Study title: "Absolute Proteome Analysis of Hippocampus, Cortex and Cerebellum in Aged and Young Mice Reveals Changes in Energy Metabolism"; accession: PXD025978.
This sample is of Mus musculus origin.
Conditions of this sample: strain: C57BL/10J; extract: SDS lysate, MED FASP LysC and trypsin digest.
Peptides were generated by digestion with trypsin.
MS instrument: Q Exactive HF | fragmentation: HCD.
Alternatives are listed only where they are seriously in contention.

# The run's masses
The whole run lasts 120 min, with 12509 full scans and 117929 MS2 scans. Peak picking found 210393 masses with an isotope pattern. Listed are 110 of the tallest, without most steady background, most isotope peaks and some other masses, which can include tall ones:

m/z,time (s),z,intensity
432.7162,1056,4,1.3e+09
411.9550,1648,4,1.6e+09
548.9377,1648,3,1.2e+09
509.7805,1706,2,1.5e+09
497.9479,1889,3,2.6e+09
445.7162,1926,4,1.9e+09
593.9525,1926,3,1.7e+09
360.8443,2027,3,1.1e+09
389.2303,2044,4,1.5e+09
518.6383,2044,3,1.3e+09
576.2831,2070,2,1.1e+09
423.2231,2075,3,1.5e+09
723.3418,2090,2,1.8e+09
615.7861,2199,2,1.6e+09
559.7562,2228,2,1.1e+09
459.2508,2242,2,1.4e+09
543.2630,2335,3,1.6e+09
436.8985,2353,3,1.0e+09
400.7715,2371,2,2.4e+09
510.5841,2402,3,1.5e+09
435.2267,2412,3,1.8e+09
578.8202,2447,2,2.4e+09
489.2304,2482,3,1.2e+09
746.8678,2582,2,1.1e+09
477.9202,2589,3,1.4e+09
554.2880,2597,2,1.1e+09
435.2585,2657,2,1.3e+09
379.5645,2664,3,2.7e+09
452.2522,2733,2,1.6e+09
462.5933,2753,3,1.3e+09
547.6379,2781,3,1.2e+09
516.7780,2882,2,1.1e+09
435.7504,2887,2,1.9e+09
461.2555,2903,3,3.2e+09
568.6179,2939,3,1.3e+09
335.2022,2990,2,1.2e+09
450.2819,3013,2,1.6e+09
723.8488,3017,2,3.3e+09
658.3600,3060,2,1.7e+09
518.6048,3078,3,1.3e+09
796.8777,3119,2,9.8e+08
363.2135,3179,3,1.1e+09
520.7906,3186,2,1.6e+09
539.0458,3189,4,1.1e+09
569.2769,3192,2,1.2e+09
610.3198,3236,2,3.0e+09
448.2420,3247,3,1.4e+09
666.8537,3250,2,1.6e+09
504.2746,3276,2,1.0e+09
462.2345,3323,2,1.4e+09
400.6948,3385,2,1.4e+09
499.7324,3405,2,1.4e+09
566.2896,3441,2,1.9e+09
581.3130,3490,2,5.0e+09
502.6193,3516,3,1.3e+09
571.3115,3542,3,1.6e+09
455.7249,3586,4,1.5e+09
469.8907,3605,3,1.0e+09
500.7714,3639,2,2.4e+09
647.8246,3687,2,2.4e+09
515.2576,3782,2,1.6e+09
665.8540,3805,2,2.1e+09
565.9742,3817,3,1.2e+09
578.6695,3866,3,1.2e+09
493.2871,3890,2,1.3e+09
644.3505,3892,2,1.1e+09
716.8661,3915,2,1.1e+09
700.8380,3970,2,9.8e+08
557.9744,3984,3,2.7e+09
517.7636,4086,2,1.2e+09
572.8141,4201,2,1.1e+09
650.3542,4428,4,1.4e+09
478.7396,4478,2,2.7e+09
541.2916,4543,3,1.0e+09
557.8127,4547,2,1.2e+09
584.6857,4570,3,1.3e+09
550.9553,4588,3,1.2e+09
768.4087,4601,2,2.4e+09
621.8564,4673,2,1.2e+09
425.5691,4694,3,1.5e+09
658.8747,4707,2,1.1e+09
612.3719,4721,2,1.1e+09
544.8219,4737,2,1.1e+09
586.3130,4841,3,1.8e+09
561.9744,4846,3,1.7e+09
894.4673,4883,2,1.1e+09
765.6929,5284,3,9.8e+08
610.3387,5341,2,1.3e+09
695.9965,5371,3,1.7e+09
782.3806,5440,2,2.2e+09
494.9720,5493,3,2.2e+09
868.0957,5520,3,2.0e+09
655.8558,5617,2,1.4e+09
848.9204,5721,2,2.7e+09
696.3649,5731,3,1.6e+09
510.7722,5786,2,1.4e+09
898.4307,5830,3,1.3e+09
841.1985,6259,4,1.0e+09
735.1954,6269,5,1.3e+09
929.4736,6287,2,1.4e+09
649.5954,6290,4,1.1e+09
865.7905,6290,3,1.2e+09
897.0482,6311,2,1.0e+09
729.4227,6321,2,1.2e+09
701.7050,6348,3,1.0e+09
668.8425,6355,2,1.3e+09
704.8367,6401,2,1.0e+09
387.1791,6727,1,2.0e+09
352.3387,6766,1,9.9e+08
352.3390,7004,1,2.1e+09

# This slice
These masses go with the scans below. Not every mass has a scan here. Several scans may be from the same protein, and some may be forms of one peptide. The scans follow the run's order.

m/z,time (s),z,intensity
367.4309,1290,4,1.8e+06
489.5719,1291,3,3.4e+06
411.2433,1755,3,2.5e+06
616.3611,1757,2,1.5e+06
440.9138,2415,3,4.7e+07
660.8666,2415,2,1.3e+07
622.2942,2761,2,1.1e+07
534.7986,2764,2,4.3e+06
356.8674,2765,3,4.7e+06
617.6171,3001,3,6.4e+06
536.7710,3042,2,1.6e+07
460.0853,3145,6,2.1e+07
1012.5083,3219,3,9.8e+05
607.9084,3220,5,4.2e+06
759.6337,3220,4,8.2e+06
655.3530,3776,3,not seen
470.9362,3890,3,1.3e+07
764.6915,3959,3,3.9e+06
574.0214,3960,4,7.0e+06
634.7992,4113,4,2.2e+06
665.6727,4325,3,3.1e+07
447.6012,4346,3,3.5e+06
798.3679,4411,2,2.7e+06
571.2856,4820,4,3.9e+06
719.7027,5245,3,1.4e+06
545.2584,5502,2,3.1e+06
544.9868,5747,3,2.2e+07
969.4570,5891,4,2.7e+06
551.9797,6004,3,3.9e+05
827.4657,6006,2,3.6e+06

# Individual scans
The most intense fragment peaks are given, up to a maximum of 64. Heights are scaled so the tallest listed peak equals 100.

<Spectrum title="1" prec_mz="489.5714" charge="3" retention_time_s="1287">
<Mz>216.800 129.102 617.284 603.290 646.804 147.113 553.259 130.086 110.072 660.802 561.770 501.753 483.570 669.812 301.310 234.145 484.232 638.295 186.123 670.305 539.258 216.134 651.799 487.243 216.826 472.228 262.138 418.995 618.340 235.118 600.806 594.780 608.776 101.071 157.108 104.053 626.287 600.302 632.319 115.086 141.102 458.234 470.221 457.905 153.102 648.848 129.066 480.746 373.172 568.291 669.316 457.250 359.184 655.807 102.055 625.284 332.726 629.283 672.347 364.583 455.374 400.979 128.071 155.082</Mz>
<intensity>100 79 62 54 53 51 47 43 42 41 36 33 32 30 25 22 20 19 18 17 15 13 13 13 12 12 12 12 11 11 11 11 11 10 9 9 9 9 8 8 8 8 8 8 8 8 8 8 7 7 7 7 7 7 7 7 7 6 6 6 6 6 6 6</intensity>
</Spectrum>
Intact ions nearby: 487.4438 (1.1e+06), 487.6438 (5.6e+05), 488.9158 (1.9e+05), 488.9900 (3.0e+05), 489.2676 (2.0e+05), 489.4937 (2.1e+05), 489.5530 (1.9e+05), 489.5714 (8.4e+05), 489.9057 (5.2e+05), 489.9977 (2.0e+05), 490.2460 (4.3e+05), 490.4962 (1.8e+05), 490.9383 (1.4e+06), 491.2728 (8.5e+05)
Peptide matches:
* RMAAGVRMECQSK, 90%
Protein: Astrotactin-1 (Astn1, Q61137)
Explained peaks: Q immonium = 101.07; E immonium = 102.06; M immonium = 104.05; y1-H2O = 129.10; y1-NH3 = 130.09; y1 = 147.11; y2-H2O = 216.13; y2 = 234.15; b5-H2O^2 = 235.12; b3 = 359.18; b5-NH3 = 470.22; p-H2O^3 = 483.57; b5 = 487.24; b9^2 = 501.75; b10^2 = 553.26; b11-NH3^2 = 608.78; b11^2 = 617.28; y12-H2O^2 = 646.80; b12-H2O^2 = 651.80; y12^2 = 655.81; b12^2 = 660.80

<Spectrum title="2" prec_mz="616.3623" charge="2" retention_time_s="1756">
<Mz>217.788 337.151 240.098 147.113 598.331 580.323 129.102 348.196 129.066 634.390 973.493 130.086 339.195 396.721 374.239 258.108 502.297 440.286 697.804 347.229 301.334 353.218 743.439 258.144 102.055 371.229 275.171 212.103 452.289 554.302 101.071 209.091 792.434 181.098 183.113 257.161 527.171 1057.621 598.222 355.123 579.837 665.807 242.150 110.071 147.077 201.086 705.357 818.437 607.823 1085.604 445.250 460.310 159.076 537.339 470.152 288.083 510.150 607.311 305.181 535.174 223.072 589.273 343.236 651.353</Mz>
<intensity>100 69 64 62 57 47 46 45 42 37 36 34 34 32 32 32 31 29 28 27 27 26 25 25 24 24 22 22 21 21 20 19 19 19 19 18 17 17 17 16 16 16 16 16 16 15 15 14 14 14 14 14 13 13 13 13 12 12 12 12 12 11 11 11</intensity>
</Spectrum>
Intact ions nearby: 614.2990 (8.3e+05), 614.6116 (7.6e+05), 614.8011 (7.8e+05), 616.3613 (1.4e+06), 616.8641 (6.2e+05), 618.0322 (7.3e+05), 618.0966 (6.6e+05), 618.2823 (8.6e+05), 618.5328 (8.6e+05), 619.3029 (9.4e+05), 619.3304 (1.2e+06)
Peptide matches:
* RAAPTTPPPPVK, 90%
Protein: NCK-interacting protein with SH3 domain (Nckipsd, Q9ESJ4)
Explained peaks: y1-H2O = 129.10; y1-NH3 = 130.09; y1 = 147.11; b7-H2O^2 = 339.20; y3 = 343.24; b7^2 = 348.20; b8^2 = 396.72; y4 = 440.29; b9^2 = 445.25; y5 = 537.34; b6-H2O = 580.32; b6 = 598.33; y6 = 634.39; b8 = 792.43; y11-H2O = 1057.62; b11 = 1085.60

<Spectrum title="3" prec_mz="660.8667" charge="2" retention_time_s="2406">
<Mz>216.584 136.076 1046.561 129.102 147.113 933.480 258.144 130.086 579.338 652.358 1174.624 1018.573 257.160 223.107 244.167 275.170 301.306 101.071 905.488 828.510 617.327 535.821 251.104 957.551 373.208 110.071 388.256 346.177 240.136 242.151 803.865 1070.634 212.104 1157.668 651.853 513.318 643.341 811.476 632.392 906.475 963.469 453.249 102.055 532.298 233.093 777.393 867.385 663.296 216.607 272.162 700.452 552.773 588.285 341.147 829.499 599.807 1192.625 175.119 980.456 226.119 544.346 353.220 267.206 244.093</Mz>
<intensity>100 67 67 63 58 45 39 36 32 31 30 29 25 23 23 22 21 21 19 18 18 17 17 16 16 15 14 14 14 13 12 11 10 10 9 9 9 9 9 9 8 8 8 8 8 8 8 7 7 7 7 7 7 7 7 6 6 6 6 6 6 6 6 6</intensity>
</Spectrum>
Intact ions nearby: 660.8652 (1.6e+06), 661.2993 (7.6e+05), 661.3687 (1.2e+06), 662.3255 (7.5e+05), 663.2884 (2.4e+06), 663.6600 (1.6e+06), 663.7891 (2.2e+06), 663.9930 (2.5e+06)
Peptide matches:
* YSLEQRGVLQK, 99%
Protein: NCK-interacting protein with SH3 domain (Nckipsd, Q9ESJ4)
Explained peaks: Q immonium = 101.07; E immonium = 102.06; y1-H2O = 129.10; y1-NH3 = 130.09; Y immonium = 136.08; y1 = 147.11; a2 = 223.11; b2-H2O = 233.09; internal LQ = 242.15; b2 = 251.10; y2-H2O = 257.16; y2-NH3 = 258.14; y2 = 275.17; b3-H2O = 346.18; y3 = 388.26; y9^2 = 535.82; y5 = 544.35; y10^2 = 579.34; p-NH3^2 = 652.36; y6 = 700.45; b6 = 777.39; y7-NH3 = 811.48; y7 = 828.51; a8 = 905.49; b8 = 933.48; y8 = 957.55; a9 = 1018.57; b9 = 1046.56; y9 = 1070.63; y10 = 1157.67; b10 = 1174.62

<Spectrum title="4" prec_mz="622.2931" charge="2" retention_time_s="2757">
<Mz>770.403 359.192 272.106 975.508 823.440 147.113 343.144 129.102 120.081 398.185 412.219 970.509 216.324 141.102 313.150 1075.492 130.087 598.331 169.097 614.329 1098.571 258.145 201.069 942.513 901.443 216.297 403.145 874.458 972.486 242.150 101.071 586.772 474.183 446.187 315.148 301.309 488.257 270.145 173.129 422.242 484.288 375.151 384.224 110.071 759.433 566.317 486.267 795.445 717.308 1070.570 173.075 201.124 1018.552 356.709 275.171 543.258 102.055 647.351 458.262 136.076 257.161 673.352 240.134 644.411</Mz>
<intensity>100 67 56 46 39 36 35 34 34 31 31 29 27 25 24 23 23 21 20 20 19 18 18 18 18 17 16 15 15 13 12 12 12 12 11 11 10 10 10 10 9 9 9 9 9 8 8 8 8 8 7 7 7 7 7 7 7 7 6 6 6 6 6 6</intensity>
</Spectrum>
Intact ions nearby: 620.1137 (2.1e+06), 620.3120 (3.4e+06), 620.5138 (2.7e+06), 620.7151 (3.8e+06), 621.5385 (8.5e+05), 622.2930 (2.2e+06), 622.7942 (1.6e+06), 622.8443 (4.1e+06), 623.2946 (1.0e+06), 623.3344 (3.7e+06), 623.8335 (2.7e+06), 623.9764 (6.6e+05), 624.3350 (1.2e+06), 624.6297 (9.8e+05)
Peptide matches:
* APCAMPSQVPDK, 99%
Protein: Astrotactin-1 (Astn1, Q61137)
Explained peaks: Q immonium = 101.07; y1-H2O = 129.10; y1-NH3 = 130.09; a2 = 141.10; y1 = 147.11; b2 = 169.10; b3 = 272.11; internal PSQ = 313.15; a4 = 315.15; b4 = 343.14; y3 = 359.19; internal PCAM = 403.15; internal PSQV = 412.22; a5 = 446.19; y4 = 458.26; b5 = 474.18; y11^2 = 586.77; y6 = 673.35; y7 = 770.40; y8 = 901.44; y9 = 972.49; y10 = 1075.49

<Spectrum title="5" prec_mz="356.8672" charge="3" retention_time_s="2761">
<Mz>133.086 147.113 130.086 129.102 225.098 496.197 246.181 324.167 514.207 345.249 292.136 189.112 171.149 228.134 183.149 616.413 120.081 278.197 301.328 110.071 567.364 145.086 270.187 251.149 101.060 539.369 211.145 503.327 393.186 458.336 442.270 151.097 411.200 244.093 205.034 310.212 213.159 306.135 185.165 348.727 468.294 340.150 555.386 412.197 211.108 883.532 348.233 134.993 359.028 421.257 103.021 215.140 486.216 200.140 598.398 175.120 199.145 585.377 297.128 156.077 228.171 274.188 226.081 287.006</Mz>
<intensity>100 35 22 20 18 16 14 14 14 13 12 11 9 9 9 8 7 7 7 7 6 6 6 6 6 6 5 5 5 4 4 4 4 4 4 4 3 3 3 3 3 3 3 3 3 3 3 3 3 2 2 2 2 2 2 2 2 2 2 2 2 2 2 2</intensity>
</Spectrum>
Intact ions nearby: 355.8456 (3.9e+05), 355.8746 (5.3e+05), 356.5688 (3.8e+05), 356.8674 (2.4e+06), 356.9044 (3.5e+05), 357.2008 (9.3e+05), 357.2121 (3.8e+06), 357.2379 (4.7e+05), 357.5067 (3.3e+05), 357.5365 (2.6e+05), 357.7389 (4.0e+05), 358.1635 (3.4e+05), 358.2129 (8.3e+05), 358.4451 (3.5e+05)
Peptide matches:
* SHVSCPLVVK, 99%
Protein: Astrotactin-1 (Astn1, Q61137)
Explained peaks: H immonium = 110.07; y1-H2O = 129.10; y1-NH3 = 130.09; y1 = 147.11; b2 = 225.10; y2-H2O = 228.17; y2 = 246.18; y5^2 = 278.20; b6-H2O^2 = 297.13; b6^2 = 306.14; internal PLV = 310.21; b3 = 324.17; y3 = 345.25; b4-H2O = 393.19; b4 = 411.20; y4 = 458.34; a5 = 486.22; b5-H2O = 496.20; b5 = 514.21; y5 = 555.39

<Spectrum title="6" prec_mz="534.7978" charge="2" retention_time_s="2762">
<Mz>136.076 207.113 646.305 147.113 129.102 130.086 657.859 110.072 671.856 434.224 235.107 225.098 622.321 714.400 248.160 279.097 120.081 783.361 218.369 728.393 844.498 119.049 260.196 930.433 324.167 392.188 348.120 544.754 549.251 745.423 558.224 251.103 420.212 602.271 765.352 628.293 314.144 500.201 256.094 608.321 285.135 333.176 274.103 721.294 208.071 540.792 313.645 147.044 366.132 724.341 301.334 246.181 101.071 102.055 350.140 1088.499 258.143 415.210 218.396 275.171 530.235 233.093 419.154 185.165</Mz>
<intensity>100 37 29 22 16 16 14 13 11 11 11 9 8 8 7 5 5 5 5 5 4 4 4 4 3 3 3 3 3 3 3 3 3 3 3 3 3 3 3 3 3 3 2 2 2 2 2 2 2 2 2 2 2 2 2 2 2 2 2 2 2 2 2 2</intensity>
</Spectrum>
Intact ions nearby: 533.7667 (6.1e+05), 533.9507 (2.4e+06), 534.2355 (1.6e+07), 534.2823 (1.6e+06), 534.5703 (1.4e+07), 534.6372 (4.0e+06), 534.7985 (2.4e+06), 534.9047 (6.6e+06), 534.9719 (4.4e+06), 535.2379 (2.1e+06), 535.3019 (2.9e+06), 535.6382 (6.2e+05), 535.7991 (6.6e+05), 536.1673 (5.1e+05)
The same neutral mass as scan 5, at another charge and at about the same time. Recurring here: scan 5's b2, b3, y1 and y2.
Peptide matches:
* SHVSCPLVVK, 98%
Protein: Astrotactin-1 (Astn1, Q61137)
Explained peaks: H immonium = 110.07; y1-H2O = 129.10; y1-NH3 = 130.09; y1 = 147.11; b2 = 225.10; y2 = 246.18; b3 = 324.17; b7 = 724.34; y7-NH3 = 728.39; y7 = 745.42; y8 = 844.50

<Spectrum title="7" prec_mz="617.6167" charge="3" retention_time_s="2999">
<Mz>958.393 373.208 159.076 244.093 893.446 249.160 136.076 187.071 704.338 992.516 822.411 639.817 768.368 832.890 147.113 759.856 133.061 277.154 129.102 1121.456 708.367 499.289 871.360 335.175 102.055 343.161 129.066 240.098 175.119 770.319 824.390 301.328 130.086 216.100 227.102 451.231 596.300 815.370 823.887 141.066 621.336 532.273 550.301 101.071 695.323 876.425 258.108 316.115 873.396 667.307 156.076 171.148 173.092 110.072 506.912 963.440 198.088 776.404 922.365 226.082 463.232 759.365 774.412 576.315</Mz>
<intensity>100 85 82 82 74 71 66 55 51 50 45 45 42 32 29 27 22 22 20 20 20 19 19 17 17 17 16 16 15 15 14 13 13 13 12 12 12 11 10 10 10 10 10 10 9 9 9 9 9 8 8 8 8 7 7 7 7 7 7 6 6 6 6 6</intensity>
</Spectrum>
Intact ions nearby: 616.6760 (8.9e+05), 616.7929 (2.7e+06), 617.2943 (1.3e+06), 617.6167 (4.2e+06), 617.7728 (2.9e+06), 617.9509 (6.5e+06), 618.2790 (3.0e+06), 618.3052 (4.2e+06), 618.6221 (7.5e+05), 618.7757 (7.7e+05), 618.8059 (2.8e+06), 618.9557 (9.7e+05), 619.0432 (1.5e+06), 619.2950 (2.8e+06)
Peptide matches:
* DAEQESQMRAEIQGMK, 99%
Protein: Guided entry of tail-anchored proteins factor 1 (Get1, Q8K0D7)
Explained peaks: Q immonium = 101.07; E immonium = 102.06; y1-H2O = 129.10; y1-NH3 = 130.09; y1 = 147.11; a2 = 159.08; b2 = 187.07; b3 = 316.12; y3 = 335.18; y4 = 463.23; y9^2 = 532.27; y5 = 576.32; y10^2 = 596.30; y11^2 = 639.82; y12^2 = 704.34; y7-NH3 = 759.37; y13-NH3^2 = 759.86; y13^2 = 768.37; y7 = 776.40; y14-H2O^2 = 823.89; y14-H2O^2 isotope = 824.39; y14^2 = 832.89
Apparently also in the isolation window: IYSTCTDFER [z=2] - y1 = 175.12; b2 = 277.15; y3 = 451.23; y5 = 667.31; y6 = 770.32; y7 = 871.36; y8 = 958.39; y9 = 1121.46

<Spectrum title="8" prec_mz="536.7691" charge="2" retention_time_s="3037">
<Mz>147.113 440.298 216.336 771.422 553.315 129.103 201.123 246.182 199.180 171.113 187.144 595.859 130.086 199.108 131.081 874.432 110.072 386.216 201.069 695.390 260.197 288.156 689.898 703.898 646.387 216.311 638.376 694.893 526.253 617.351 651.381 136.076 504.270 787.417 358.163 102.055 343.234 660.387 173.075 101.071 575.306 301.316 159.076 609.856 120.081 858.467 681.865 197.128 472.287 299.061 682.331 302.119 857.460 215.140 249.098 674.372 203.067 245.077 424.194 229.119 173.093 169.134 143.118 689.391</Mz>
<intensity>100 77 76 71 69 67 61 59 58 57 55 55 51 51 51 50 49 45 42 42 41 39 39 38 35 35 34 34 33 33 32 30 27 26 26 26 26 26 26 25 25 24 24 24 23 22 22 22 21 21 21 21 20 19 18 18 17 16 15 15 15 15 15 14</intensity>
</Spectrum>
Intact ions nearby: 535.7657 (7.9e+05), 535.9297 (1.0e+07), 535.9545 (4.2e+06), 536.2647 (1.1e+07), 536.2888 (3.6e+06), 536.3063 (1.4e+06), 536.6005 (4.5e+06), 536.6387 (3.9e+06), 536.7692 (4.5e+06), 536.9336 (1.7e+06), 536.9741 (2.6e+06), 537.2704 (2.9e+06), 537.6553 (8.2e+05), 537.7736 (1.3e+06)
Peptide matches:
* TPCPVVDDVK, 99%
Protein: Astrotactin-1 (Astn1, Q61137)
Explained peaks: y1-H2O = 129.10; y1-NH3 = 130.09; y1 = 147.11; a2 = 171.11; b2 = 199.11; y2 = 246.18; y5^2 = 288.16; b3 = 302.12; y7^2 = 386.22; internal PVVDD = 526.25; y5 = 575.31; y6 = 674.37; y7 = 771.42; y8 = 874.43

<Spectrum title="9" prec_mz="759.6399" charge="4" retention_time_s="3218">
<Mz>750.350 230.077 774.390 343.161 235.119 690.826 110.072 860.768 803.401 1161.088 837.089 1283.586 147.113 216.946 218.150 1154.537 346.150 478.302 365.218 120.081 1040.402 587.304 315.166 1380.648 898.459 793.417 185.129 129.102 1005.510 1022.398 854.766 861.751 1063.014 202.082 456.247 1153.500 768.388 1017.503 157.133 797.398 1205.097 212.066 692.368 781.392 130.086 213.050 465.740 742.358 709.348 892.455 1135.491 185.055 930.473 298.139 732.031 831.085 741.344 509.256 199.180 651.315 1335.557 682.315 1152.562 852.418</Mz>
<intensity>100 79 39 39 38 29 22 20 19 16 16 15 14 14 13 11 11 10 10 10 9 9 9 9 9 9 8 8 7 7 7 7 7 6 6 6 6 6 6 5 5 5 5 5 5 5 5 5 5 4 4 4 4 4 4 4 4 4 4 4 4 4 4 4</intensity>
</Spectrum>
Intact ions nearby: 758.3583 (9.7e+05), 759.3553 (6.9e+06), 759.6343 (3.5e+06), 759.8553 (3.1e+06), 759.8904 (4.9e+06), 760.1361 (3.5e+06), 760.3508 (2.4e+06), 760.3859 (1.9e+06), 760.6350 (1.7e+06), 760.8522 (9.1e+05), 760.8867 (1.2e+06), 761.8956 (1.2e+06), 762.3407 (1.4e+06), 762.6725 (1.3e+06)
Peptide matches:
* DNIIATSPVDSNHQQATLLSHTSSSQRK, 90%
Protein: Astrotactin-1 (Astn1, Q61137)
Explained peaks: H immonium = 110.07; y1-H2O = 129.10; y1-NH3 = 130.09; y1 = 147.11; internal IA-CO = 157.13; internal IA = 185.13; a2 = 202.08; b2-H2O = 212.07; b2-NH3 = 213.05; b2 = 230.08; a3 = 315.17; b3 = 343.16; b4 = 456.25; y8^2 = 465.74; y9^2 = 509.26; y6 = 692.37; y21^3 = 774.39; y7 = 793.42; y22^3 = 803.40; y23^3 = 837.09; y24^3 = 860.77; y25^3 = 898.46; y8 = 930.47; y18^2 = 1005.51; y9 = 1017.50; y19^2 = 1063.01; y21-NH3^2 = 1152.56; y21^2 = 1161.09
Apparently also in the isolation window: HPESNTAGMDIFAK [z=2] - y2 = 218.15; b2 = 235.12; y3 = 365.22; y4 = 478.30; y7 = 781.39; b10 = 1040.40; b11 = 1153.50; y12 = 1283.59; y13 = 1380.65

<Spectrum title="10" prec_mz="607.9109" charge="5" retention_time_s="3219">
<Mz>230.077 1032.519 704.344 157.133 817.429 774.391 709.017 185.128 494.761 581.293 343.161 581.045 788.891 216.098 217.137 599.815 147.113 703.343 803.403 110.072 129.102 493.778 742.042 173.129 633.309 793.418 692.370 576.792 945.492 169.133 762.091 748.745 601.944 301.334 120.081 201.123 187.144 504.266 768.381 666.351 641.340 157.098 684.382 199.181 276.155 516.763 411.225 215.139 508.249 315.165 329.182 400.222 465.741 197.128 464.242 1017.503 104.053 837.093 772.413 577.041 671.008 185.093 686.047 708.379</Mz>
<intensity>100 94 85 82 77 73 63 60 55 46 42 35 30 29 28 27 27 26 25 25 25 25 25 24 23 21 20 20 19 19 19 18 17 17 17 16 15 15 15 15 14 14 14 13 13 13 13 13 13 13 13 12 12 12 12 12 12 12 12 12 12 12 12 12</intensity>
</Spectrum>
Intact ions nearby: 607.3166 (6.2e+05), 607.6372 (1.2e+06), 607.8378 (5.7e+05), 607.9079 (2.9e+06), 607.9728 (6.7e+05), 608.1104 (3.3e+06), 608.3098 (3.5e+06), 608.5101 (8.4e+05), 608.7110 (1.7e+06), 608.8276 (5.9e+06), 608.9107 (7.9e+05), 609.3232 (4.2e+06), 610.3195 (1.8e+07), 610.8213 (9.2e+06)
Same neutral mass as scan 9, in a different charge state and at about the same time. Recurring here: that scan's b3, y1, y6, y7, y8^2, y9, y21^3 and y22^3.
Peptide matches:
* DNIIATSPVDSNHQQATLLSHTSSSQRK, 99%
Protein: Astrotactin-1 (Astn1, Q61137)
Explained peaks: H immonium = 110.07; y1-H2O = 129.10; y1 = 147.11; b2 = 230.08; a3 = 315.17; b3 = 343.16; y8^2 = 465.74; y6 = 692.37; y13^2 = 708.38; y19^3 = 709.02; y20^3 = 742.04; y14^2 = 772.41; y21^3 = 774.39; y7 = 793.42; y22^3 = 803.40; y9 = 1017.50

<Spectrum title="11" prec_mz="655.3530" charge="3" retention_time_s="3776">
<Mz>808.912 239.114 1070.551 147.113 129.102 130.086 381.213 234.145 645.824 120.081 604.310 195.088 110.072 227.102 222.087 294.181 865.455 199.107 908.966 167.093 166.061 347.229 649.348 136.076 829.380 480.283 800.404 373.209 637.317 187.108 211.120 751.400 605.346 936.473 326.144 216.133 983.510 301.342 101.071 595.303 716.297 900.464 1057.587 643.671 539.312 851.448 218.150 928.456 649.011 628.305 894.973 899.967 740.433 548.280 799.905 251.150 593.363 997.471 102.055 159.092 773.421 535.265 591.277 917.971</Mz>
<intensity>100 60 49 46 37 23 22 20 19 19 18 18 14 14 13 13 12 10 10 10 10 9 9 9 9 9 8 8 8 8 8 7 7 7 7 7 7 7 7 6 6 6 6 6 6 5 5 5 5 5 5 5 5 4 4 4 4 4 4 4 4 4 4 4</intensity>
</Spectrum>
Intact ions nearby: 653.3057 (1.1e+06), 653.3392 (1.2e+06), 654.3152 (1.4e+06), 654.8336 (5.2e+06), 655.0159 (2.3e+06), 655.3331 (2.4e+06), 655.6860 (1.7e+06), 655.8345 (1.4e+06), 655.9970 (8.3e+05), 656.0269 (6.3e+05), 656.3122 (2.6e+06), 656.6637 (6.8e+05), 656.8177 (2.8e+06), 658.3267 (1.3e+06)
Peptide matches:
* QVQRRLWLEYEDISK via the M+1 peak, 90%
Protein: Astrotactin-1 (Astn1, Q61137)
Explained peaks: a1 = 101.07; E immonium = 102.06; y1-H2O = 129.10; y1-NH3 = 130.09; Y immonium = 136.08; y1 = 147.11; W immonium = 159.09; y2-H2O = 216.13; y2 = 234.15; y3 = 347.23; b9^2 = 605.35; p-H2O^3 = 649.01; p-NH3^3 = 649.35; b11^2 = 751.40; b12-H2O^2 = 799.91; b12-NH3^2 = 800.40; b12^2 = 808.91; b13^2 = 865.46; b14-H2O^2 = 899.97; b14-NH3^2 = 900.46; b14^2 = 908.97

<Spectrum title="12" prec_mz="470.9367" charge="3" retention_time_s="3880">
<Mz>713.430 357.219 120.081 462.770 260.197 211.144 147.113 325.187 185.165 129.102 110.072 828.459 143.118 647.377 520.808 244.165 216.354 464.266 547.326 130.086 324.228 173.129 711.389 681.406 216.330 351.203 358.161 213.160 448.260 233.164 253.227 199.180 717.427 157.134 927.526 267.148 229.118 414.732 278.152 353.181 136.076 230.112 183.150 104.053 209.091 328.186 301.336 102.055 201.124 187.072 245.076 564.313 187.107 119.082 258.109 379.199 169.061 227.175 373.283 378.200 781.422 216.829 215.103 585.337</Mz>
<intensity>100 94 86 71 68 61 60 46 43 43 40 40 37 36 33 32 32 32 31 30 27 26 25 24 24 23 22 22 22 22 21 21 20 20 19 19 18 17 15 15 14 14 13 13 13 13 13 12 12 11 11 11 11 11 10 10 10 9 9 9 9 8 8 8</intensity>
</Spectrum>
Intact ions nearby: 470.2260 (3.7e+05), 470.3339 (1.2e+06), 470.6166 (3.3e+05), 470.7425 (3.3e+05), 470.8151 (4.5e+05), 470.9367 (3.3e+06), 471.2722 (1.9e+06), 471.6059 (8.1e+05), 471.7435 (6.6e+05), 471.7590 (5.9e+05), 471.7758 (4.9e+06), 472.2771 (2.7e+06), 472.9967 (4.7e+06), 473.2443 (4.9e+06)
Peptide matches:
* EGAIIVDPARELK, 99%
Protein: Protein unc-45 homolog A (Unc45a, Q99KD5)
Explained peaks: a1 = 102.06; y1-H2O = 129.10; y1-NH3 = 130.09; y1 = 147.11; b2-H2O = 169.06; b2 = 187.07; a3 = 230.11; b3 = 258.11; y2 = 260.20; internal IVD = 328.19; b4-H2O = 353.18; y6^2 = 357.22; y7^2 = 414.73; y8^2 = 464.27; y9^2 = 520.81; y6 = 713.43; y7 = 828.46; y8 = 927.53

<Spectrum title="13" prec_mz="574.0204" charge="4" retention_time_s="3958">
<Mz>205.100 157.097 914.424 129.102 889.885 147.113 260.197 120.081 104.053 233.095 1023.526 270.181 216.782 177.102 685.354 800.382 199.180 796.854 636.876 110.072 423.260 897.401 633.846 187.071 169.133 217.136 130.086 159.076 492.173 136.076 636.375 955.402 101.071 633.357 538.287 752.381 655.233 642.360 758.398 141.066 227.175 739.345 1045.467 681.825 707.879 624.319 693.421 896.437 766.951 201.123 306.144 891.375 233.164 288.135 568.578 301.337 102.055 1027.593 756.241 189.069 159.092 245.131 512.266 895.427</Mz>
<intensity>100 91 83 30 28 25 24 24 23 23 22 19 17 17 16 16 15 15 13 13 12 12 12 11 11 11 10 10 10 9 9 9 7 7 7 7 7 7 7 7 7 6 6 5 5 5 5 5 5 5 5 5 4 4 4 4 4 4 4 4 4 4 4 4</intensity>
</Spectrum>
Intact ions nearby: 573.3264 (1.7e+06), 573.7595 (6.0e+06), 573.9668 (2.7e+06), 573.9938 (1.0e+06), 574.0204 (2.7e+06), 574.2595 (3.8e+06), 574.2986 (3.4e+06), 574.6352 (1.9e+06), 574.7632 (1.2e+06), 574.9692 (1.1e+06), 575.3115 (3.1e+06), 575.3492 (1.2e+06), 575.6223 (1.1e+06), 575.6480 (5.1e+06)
Peptide matches:
* GVIIMGEDDDSHPSEMRLYK via the M+1 peak, 99%
Protein: PITH domain-containing protein 1 (Pithd1, Q8BWR2)
Explained peaks: E immonium = 102.06; M immonium = 104.05; H immonium = 110.07; a2 = 129.10; y1-NH3 = 130.09; Y immonium = 136.08; y1 = 147.11; b2 = 157.10; b3 = 270.18; y3 = 423.26; y8^2 = 512.27; y10^2 = 624.32; y11^2 = 681.83; y12^2 = 739.35; y13^2 = 796.85; y15^2 = 889.89; y16^2 = 955.40; y8 = 1023.53

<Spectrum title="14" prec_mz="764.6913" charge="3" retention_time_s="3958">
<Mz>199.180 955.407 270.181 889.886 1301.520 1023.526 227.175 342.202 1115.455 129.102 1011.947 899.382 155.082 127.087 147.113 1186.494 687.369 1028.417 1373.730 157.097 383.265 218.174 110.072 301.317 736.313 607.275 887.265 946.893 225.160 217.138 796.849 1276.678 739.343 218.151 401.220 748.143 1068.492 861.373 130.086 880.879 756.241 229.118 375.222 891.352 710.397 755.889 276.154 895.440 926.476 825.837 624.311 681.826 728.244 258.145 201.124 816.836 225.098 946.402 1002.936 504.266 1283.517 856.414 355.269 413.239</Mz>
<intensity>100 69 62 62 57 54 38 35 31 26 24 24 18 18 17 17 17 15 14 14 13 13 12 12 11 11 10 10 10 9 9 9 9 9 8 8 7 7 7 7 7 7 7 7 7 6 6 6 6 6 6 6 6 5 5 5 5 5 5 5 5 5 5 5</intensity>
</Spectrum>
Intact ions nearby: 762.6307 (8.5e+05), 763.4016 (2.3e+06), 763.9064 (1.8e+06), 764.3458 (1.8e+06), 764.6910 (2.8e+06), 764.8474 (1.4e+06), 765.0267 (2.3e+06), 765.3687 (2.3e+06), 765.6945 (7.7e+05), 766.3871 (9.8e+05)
Peptide matches:
* GVIIMGEDDDSHPSEMRLYK, 99%
Protein: PITH domain-containing protein 1 (Pithd1, Q8BWR2)
Explained peaks: H immonium = 110.07; a2 = 129.10; y1-NH3 = 130.09; y1 = 147.11; b2 = 157.10; internal II-CO = 199.18; internal SH = 225.10; internal II = 227.18; b3 = 270.18; a4 = 355.27; b4 = 383.27; y10^2 = 624.31; y11^2 = 681.83; y5 = 710.40; y12^2 = 739.34; y13^2 = 796.85; y14^2 = 861.37; y15-H2O^2 = 880.88; y15^2 = 889.89; y7 = 926.48; y16-H2O^2 = 946.40; y16-NH3^2 = 946.89; y16^2 = 955.41; y17-H2O^2 = 1002.94; y17^2 = 1011.95; y8 = 1023.53; y18^2 = 1068.49

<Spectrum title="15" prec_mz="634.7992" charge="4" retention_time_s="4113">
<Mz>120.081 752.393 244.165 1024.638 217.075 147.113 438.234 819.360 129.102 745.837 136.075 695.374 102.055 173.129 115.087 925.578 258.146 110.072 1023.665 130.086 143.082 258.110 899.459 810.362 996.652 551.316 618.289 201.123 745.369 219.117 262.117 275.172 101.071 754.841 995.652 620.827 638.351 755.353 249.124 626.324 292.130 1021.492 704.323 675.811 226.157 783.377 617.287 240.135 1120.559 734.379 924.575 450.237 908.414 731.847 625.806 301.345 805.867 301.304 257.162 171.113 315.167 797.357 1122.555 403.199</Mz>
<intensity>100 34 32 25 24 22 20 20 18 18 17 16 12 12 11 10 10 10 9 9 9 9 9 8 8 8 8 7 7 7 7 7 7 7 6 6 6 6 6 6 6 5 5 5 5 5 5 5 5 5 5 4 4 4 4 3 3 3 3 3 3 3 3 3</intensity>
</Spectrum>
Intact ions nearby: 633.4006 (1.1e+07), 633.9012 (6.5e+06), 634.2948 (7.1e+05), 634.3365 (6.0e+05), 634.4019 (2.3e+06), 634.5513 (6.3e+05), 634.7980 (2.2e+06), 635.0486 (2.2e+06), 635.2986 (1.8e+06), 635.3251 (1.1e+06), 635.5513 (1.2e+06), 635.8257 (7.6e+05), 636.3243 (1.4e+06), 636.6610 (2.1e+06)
Peptide matches: no peptide assigned

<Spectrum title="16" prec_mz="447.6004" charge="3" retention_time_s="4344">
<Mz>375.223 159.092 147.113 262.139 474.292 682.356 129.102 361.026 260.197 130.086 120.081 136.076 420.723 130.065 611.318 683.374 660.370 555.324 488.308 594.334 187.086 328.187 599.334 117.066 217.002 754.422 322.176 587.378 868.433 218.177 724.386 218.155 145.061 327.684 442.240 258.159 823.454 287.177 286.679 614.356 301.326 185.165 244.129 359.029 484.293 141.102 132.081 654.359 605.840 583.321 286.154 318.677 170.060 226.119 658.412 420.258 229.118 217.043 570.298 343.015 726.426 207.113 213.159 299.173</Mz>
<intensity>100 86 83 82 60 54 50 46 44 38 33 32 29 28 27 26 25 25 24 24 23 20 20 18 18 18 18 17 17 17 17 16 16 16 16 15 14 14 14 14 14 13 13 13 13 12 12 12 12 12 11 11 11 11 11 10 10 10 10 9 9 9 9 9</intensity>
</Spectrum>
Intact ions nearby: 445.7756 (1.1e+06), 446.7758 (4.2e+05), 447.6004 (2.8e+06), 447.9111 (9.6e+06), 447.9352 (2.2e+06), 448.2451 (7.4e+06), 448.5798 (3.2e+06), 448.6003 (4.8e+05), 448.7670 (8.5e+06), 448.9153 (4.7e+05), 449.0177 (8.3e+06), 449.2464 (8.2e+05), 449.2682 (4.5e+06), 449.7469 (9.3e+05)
Peptide matches:
* LGRLDQAVLDLK, 99%
Protein: Protein unc-45 homolog A (Unc45a, Q99KD5)
Explained peaks: y1-H2O = 129.10; y1-NH3 = 130.09; y1 = 147.11; y2 = 260.20; internal QAV = 299.17; internal VLD = 328.19; y3 = 375.22; internal GRLD = 442.24; y4 = 488.31; b5 = 555.32; y5 = 587.38; y11-NH3^2 = 605.84; y11^2 = 614.36; y6 = 658.41; a7 = 726.43; b7 = 754.42

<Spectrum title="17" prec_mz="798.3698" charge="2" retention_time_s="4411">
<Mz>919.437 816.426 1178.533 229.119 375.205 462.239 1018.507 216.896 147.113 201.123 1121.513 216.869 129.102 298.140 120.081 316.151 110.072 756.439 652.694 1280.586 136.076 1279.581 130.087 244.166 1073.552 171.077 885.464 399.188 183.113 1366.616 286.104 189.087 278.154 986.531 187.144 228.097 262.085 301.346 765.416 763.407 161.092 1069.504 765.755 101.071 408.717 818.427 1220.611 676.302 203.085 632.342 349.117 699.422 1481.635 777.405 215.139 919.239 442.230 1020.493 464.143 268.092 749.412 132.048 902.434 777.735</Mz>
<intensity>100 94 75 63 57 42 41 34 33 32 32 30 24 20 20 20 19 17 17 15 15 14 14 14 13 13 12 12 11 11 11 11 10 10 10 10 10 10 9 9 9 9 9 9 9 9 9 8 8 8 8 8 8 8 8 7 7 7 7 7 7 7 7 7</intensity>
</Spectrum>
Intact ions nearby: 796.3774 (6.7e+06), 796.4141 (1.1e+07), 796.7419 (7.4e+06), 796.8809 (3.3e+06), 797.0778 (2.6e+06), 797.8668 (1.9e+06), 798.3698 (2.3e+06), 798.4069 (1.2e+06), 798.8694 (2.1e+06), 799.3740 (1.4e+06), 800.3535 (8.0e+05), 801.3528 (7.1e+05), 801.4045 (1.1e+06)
Peptide matches:
* LDSTGCVCPSGLSPMK via the M+1 peak, 99%
Protein: Astrotactin-1 (Astn1, Q61137)
Explained peaks: y1-H2O = 129.10; y1-NH3 = 130.09; y1 = 147.11; internal ST-CO = 161.09; internal ST-H2O = 171.08; internal ST = 189.09; a2 = 201.12; internal CV = 203.09; b2 = 229.12; internal TGC = 262.09; y2 = 278.15; b3-H2O = 298.14; b3 = 316.15; internal STGC = 349.12; y3 = 375.21; b4-H2O = 399.19; y8^2 = 408.72; internal PSGLS = 442.23; y4 = 462.24; y6 = 632.34; b7 = 676.30; y8 = 816.43; y9 = 919.44; y10 = 1018.51; y11 = 1121.51; y12 = 1178.53; y13 = 1279.58; y13 isotope = 1280.59; y14 = 1366.62; y15 = 1481.64

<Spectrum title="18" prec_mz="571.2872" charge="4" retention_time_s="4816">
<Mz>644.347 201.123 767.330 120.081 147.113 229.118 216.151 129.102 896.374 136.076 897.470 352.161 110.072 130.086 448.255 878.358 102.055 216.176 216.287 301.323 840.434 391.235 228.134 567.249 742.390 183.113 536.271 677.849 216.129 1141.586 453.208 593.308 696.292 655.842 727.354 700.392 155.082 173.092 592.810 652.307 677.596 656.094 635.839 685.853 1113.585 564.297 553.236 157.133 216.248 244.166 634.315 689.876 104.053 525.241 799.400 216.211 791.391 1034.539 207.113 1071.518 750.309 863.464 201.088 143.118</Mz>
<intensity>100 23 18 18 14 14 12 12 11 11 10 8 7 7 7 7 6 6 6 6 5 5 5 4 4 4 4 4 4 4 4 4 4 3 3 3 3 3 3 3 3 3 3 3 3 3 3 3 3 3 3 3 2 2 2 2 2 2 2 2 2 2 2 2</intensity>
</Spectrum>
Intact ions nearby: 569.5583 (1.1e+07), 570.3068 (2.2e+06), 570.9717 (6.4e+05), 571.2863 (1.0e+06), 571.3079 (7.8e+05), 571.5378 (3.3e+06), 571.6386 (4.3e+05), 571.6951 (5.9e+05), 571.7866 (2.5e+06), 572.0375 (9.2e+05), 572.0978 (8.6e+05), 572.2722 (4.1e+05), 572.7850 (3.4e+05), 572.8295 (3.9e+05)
Peptide matches:
* VEAENTHVDPRFYYLGPFK, 90%
Protein: Cadherin-10 (Cdh10, P70408)
Explained peaks: E immonium = 102.06; H immonium = 110.07; F immonium = 120.08; y1-H2O = 129.10; y1-NH3 = 130.09; Y immonium = 136.08; y1 = 147.11; internal GP = 155.08; internal EA-CO = 173.09; internal EA = 201.09; a2 = 201.12; b2 = 229.12; internal HVD = 352.16; y3 = 391.24; y4 = 448.26; internal THVD = 453.21; y10-NH3^2 = 635.84; y10^2 = 644.35; internal PRFYY = 727.35; y12-H2O^2 = 742.39; y8 = 1034.54

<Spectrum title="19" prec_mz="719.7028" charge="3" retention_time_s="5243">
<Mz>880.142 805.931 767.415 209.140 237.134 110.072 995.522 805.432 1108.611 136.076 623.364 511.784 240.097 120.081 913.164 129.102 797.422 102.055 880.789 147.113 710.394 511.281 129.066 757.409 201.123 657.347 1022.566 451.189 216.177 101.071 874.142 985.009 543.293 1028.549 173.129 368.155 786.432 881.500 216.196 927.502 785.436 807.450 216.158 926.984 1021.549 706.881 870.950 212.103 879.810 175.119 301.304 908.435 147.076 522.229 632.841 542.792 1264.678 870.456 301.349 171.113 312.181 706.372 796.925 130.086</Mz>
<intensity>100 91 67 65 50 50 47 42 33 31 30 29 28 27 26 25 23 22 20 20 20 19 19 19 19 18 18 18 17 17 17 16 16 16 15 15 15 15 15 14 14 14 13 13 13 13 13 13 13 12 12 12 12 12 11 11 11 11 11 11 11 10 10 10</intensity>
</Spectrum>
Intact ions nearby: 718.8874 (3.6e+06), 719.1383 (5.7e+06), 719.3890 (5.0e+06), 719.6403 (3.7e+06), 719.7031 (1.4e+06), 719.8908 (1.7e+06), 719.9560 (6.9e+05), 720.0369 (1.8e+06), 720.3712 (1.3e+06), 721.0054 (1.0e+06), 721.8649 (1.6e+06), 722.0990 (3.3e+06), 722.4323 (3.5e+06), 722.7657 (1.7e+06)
Peptide matches:
* EQQTAYNTLLDLGSPTLHR, 90%
Protein: Astrotactin-1 (Astn1, Q61137)
Explained peaks: Q immonium = 101.07; a1 = 102.06; H immonium = 110.07; Y immonium = 136.08; y1 = 175.12; b2-H2O = 240.10; y2 = 312.18; b3-H2O = 368.16; y5 = 623.36; y6 = 710.39; y7 = 767.42; y9 = 995.52; y10 = 1108.61

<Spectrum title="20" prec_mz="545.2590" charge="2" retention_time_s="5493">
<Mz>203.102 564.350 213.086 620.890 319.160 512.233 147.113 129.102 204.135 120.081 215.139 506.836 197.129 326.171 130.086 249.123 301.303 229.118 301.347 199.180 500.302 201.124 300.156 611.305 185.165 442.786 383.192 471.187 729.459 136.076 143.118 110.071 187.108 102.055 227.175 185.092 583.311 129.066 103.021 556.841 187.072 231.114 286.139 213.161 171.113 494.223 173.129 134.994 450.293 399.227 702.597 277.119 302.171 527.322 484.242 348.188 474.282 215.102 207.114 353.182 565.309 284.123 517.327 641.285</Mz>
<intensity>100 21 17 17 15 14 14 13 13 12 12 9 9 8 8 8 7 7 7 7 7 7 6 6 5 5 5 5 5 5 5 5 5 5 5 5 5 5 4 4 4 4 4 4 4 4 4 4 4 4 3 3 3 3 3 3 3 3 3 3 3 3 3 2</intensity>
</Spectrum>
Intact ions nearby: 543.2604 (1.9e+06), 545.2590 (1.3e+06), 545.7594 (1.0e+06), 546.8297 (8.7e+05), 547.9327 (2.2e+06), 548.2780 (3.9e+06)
Peptide matches:
* EFPDLGEVPS, 90%
Protein: NCK-interacting protein with SH3 domain (Nckipsd, Q9ESJ4)
Explained peaks: a1 = 102.06; F immonium = 120.08; y2-H2O = 185.09; y2 = 203.10; a2 = 249.12; b2 = 277.12; internal DLG = 286.14; internal LGE = 300.16; y3 = 302.17; internal PDL = 326.17; internal PDLG = 383.19; internal LGEV = 399.23; b4-H2O = 471.19; internal PDLGE = 512.23; y6-H2O = 583.31; internal PDLGEV = 611.31; b6-H2O = 641.29

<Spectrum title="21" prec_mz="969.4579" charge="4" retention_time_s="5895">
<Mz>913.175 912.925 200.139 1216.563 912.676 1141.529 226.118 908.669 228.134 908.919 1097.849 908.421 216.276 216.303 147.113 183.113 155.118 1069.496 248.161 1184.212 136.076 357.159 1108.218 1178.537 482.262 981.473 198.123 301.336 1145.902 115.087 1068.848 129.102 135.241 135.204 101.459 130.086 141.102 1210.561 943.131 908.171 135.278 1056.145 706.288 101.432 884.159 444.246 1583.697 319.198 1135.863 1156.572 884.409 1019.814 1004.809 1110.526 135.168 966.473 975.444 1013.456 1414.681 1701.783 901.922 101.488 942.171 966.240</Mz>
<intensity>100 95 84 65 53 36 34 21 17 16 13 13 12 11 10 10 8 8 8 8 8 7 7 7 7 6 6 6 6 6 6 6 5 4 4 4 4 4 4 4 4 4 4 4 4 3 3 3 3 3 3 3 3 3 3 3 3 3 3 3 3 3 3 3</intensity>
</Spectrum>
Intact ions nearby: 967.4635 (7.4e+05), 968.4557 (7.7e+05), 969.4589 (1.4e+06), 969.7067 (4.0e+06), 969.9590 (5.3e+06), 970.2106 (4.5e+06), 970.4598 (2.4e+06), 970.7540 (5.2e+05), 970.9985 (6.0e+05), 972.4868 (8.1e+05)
Peptide matches:
* NIPQMSFDDTEREPEQTFSLNRDITGELEYATK, 90%
Protein: PITH domain-containing protein 1 (Pithd1, Q8BWR2)
Explained peaks: y1-H2O = 129.10; y1-NH3 = 130.09; Y immonium = 136.08; y1 = 147.11; a2 = 200.14; b2 = 228.13; y2 = 248.16; y3 = 319.20; internal PQM = 357.16; y4 = 482.26; internal PQMSFD = 706.29; y31^4 = 912.68; y31^4 isotope = 912.93; y31^4 2nd isotope = 913.18; y24^3 = 943.13; y25^3 = 981.47; y26^3 = 1019.81; y27^3 = 1068.85; y28^3 = 1097.85; y29^3 = 1141.53; y20^2 = 1156.57; y30^3 = 1184.21; y31^3 = 1216.56

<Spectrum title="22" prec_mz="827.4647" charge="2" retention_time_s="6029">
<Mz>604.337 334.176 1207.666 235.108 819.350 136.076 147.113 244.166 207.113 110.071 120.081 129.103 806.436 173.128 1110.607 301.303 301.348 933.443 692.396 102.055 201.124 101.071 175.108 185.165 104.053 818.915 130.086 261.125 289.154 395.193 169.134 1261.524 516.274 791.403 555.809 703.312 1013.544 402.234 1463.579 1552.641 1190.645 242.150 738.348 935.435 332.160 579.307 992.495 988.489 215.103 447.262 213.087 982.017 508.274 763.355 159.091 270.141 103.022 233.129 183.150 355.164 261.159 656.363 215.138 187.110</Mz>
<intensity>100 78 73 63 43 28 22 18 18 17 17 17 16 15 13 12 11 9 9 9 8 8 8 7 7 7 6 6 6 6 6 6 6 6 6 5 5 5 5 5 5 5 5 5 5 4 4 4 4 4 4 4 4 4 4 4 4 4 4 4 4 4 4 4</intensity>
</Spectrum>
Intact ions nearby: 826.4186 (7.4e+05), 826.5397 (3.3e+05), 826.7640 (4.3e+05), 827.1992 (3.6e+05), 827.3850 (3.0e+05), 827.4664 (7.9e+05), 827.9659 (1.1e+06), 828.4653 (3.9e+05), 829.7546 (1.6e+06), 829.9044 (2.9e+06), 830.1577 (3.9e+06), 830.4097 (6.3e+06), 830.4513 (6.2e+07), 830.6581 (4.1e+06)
Peptide matches:
* SFVIPPAELAINPSAK, 99%
Protein: Astrotactin-1 (Astn1, Q61137)
Explained peaks: E immonium = 102.06; F immonium = 120.08; y1-H2O = 129.10; y1-NH3 = 130.09; y1 = 147.11; y2-NH3 = 201.12; a2 = 207.11; b2 = 235.11; b3 = 334.18; internal PPAE = 395.19; y4 = 402.23; b4 = 447.26; internal PPAEL = 508.27; y5 = 516.27; y11^2 = 555.81; y12^2 = 604.34; y11 = 1110.61; y12-NH3 = 1190.65; y12 = 1207.67

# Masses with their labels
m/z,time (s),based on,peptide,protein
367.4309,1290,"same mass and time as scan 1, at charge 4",RMAAGVRMECQSK,Astn1
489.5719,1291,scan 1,RMAAGVRMECQSK,Astn1
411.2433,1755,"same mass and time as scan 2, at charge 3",RAAPTTPPPPVK,Nckipsd
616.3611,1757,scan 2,RAAPTTPPPPVK,Nckipsd
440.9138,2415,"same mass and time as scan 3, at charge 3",YSLEQRGVLQK,Nckipsd
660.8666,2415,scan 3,YSLEQRGVLQK,Nckipsd
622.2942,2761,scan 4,APCAMPSQVPDK,Astn1
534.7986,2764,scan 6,SHVSCPLVVK,Astn1
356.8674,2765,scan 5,SHVSCPLVVK,Astn1
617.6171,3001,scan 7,DAEQESQMRAEIQGMK,Get1
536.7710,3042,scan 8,TPCPVVDDVK,Astn1
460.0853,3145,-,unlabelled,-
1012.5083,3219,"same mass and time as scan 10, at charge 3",DNIIATSPVDSNHQQATLLSHTSSSQRK,Astn1
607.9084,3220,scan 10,DNIIATSPVDSNHQQATLLSHTSSSQRK,Astn1
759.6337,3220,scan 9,DNIIATSPVDSNHQQATLLSHTSSSQRK,Astn1
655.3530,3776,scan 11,QVQRRLWLEYEDISK via the M+1 peak,Astn1
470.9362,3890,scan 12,EGAIIVDPARELK,Unc45a
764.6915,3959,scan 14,GVIIMGEDDDSHPSEMRLYK,Pithd1
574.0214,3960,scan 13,GVIIMGEDDDSHPSEMRLYK via the M+1 peak,Pithd1
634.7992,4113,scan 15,unlabelled,-
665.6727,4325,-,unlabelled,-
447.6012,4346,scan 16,LGRLDQAVLDLK,Unc45a
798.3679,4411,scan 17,LDSTGCVCPSGLSPMK via the M+1 peak,Astn1
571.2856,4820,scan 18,VEAENTHVDPRFYYLGPFK,Cdh10
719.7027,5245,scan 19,EQQTAYNTLLDLGSPTLHR,Astn1
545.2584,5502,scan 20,EFPDLGEVPS,Nckipsd
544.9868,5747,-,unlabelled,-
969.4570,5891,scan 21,NIPQMSFDDTEREPEQTFSLNRDITGELEYATK,Pithd1
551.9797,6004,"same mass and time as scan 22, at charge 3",SFVIPPAELAINPSAK,Astn1
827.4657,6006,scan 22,SFVIPPAELAINPSAK,Astn1

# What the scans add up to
- Scans 1, 4, 5, 6, 8, 9, 10, 11, 17, 19 and 22: 9 peptides of Astrotactin-1 (Astn1, Q61137). These scans cover residues 303-330, 402-411, 557-572, 631-646, 884-898, 932-944, 1099-1110, 1151-1160 and 1180-1198 of its 1302 residues.
- Scans 2, 3 and 20: 3 peptides of NCK-interacting protein with SH3 domain (Nckipsd, Q9ESJ4). These scans cover residues 85-95, 169-180 and 705-714 of its 714 residues.
- Scans 12 and 16: 2 peptides of Protein unc-45 homolog A (Unc45a, Q99KD5). These scans cover residues 105-116 and 280-292 of its 944 residues.
- Scans 13, 14 and 21: 2 peptides of PITH domain-containing protein 1 (Pithd1, Q8BWR2). These scans cover residues 90-142 of its 211 residues.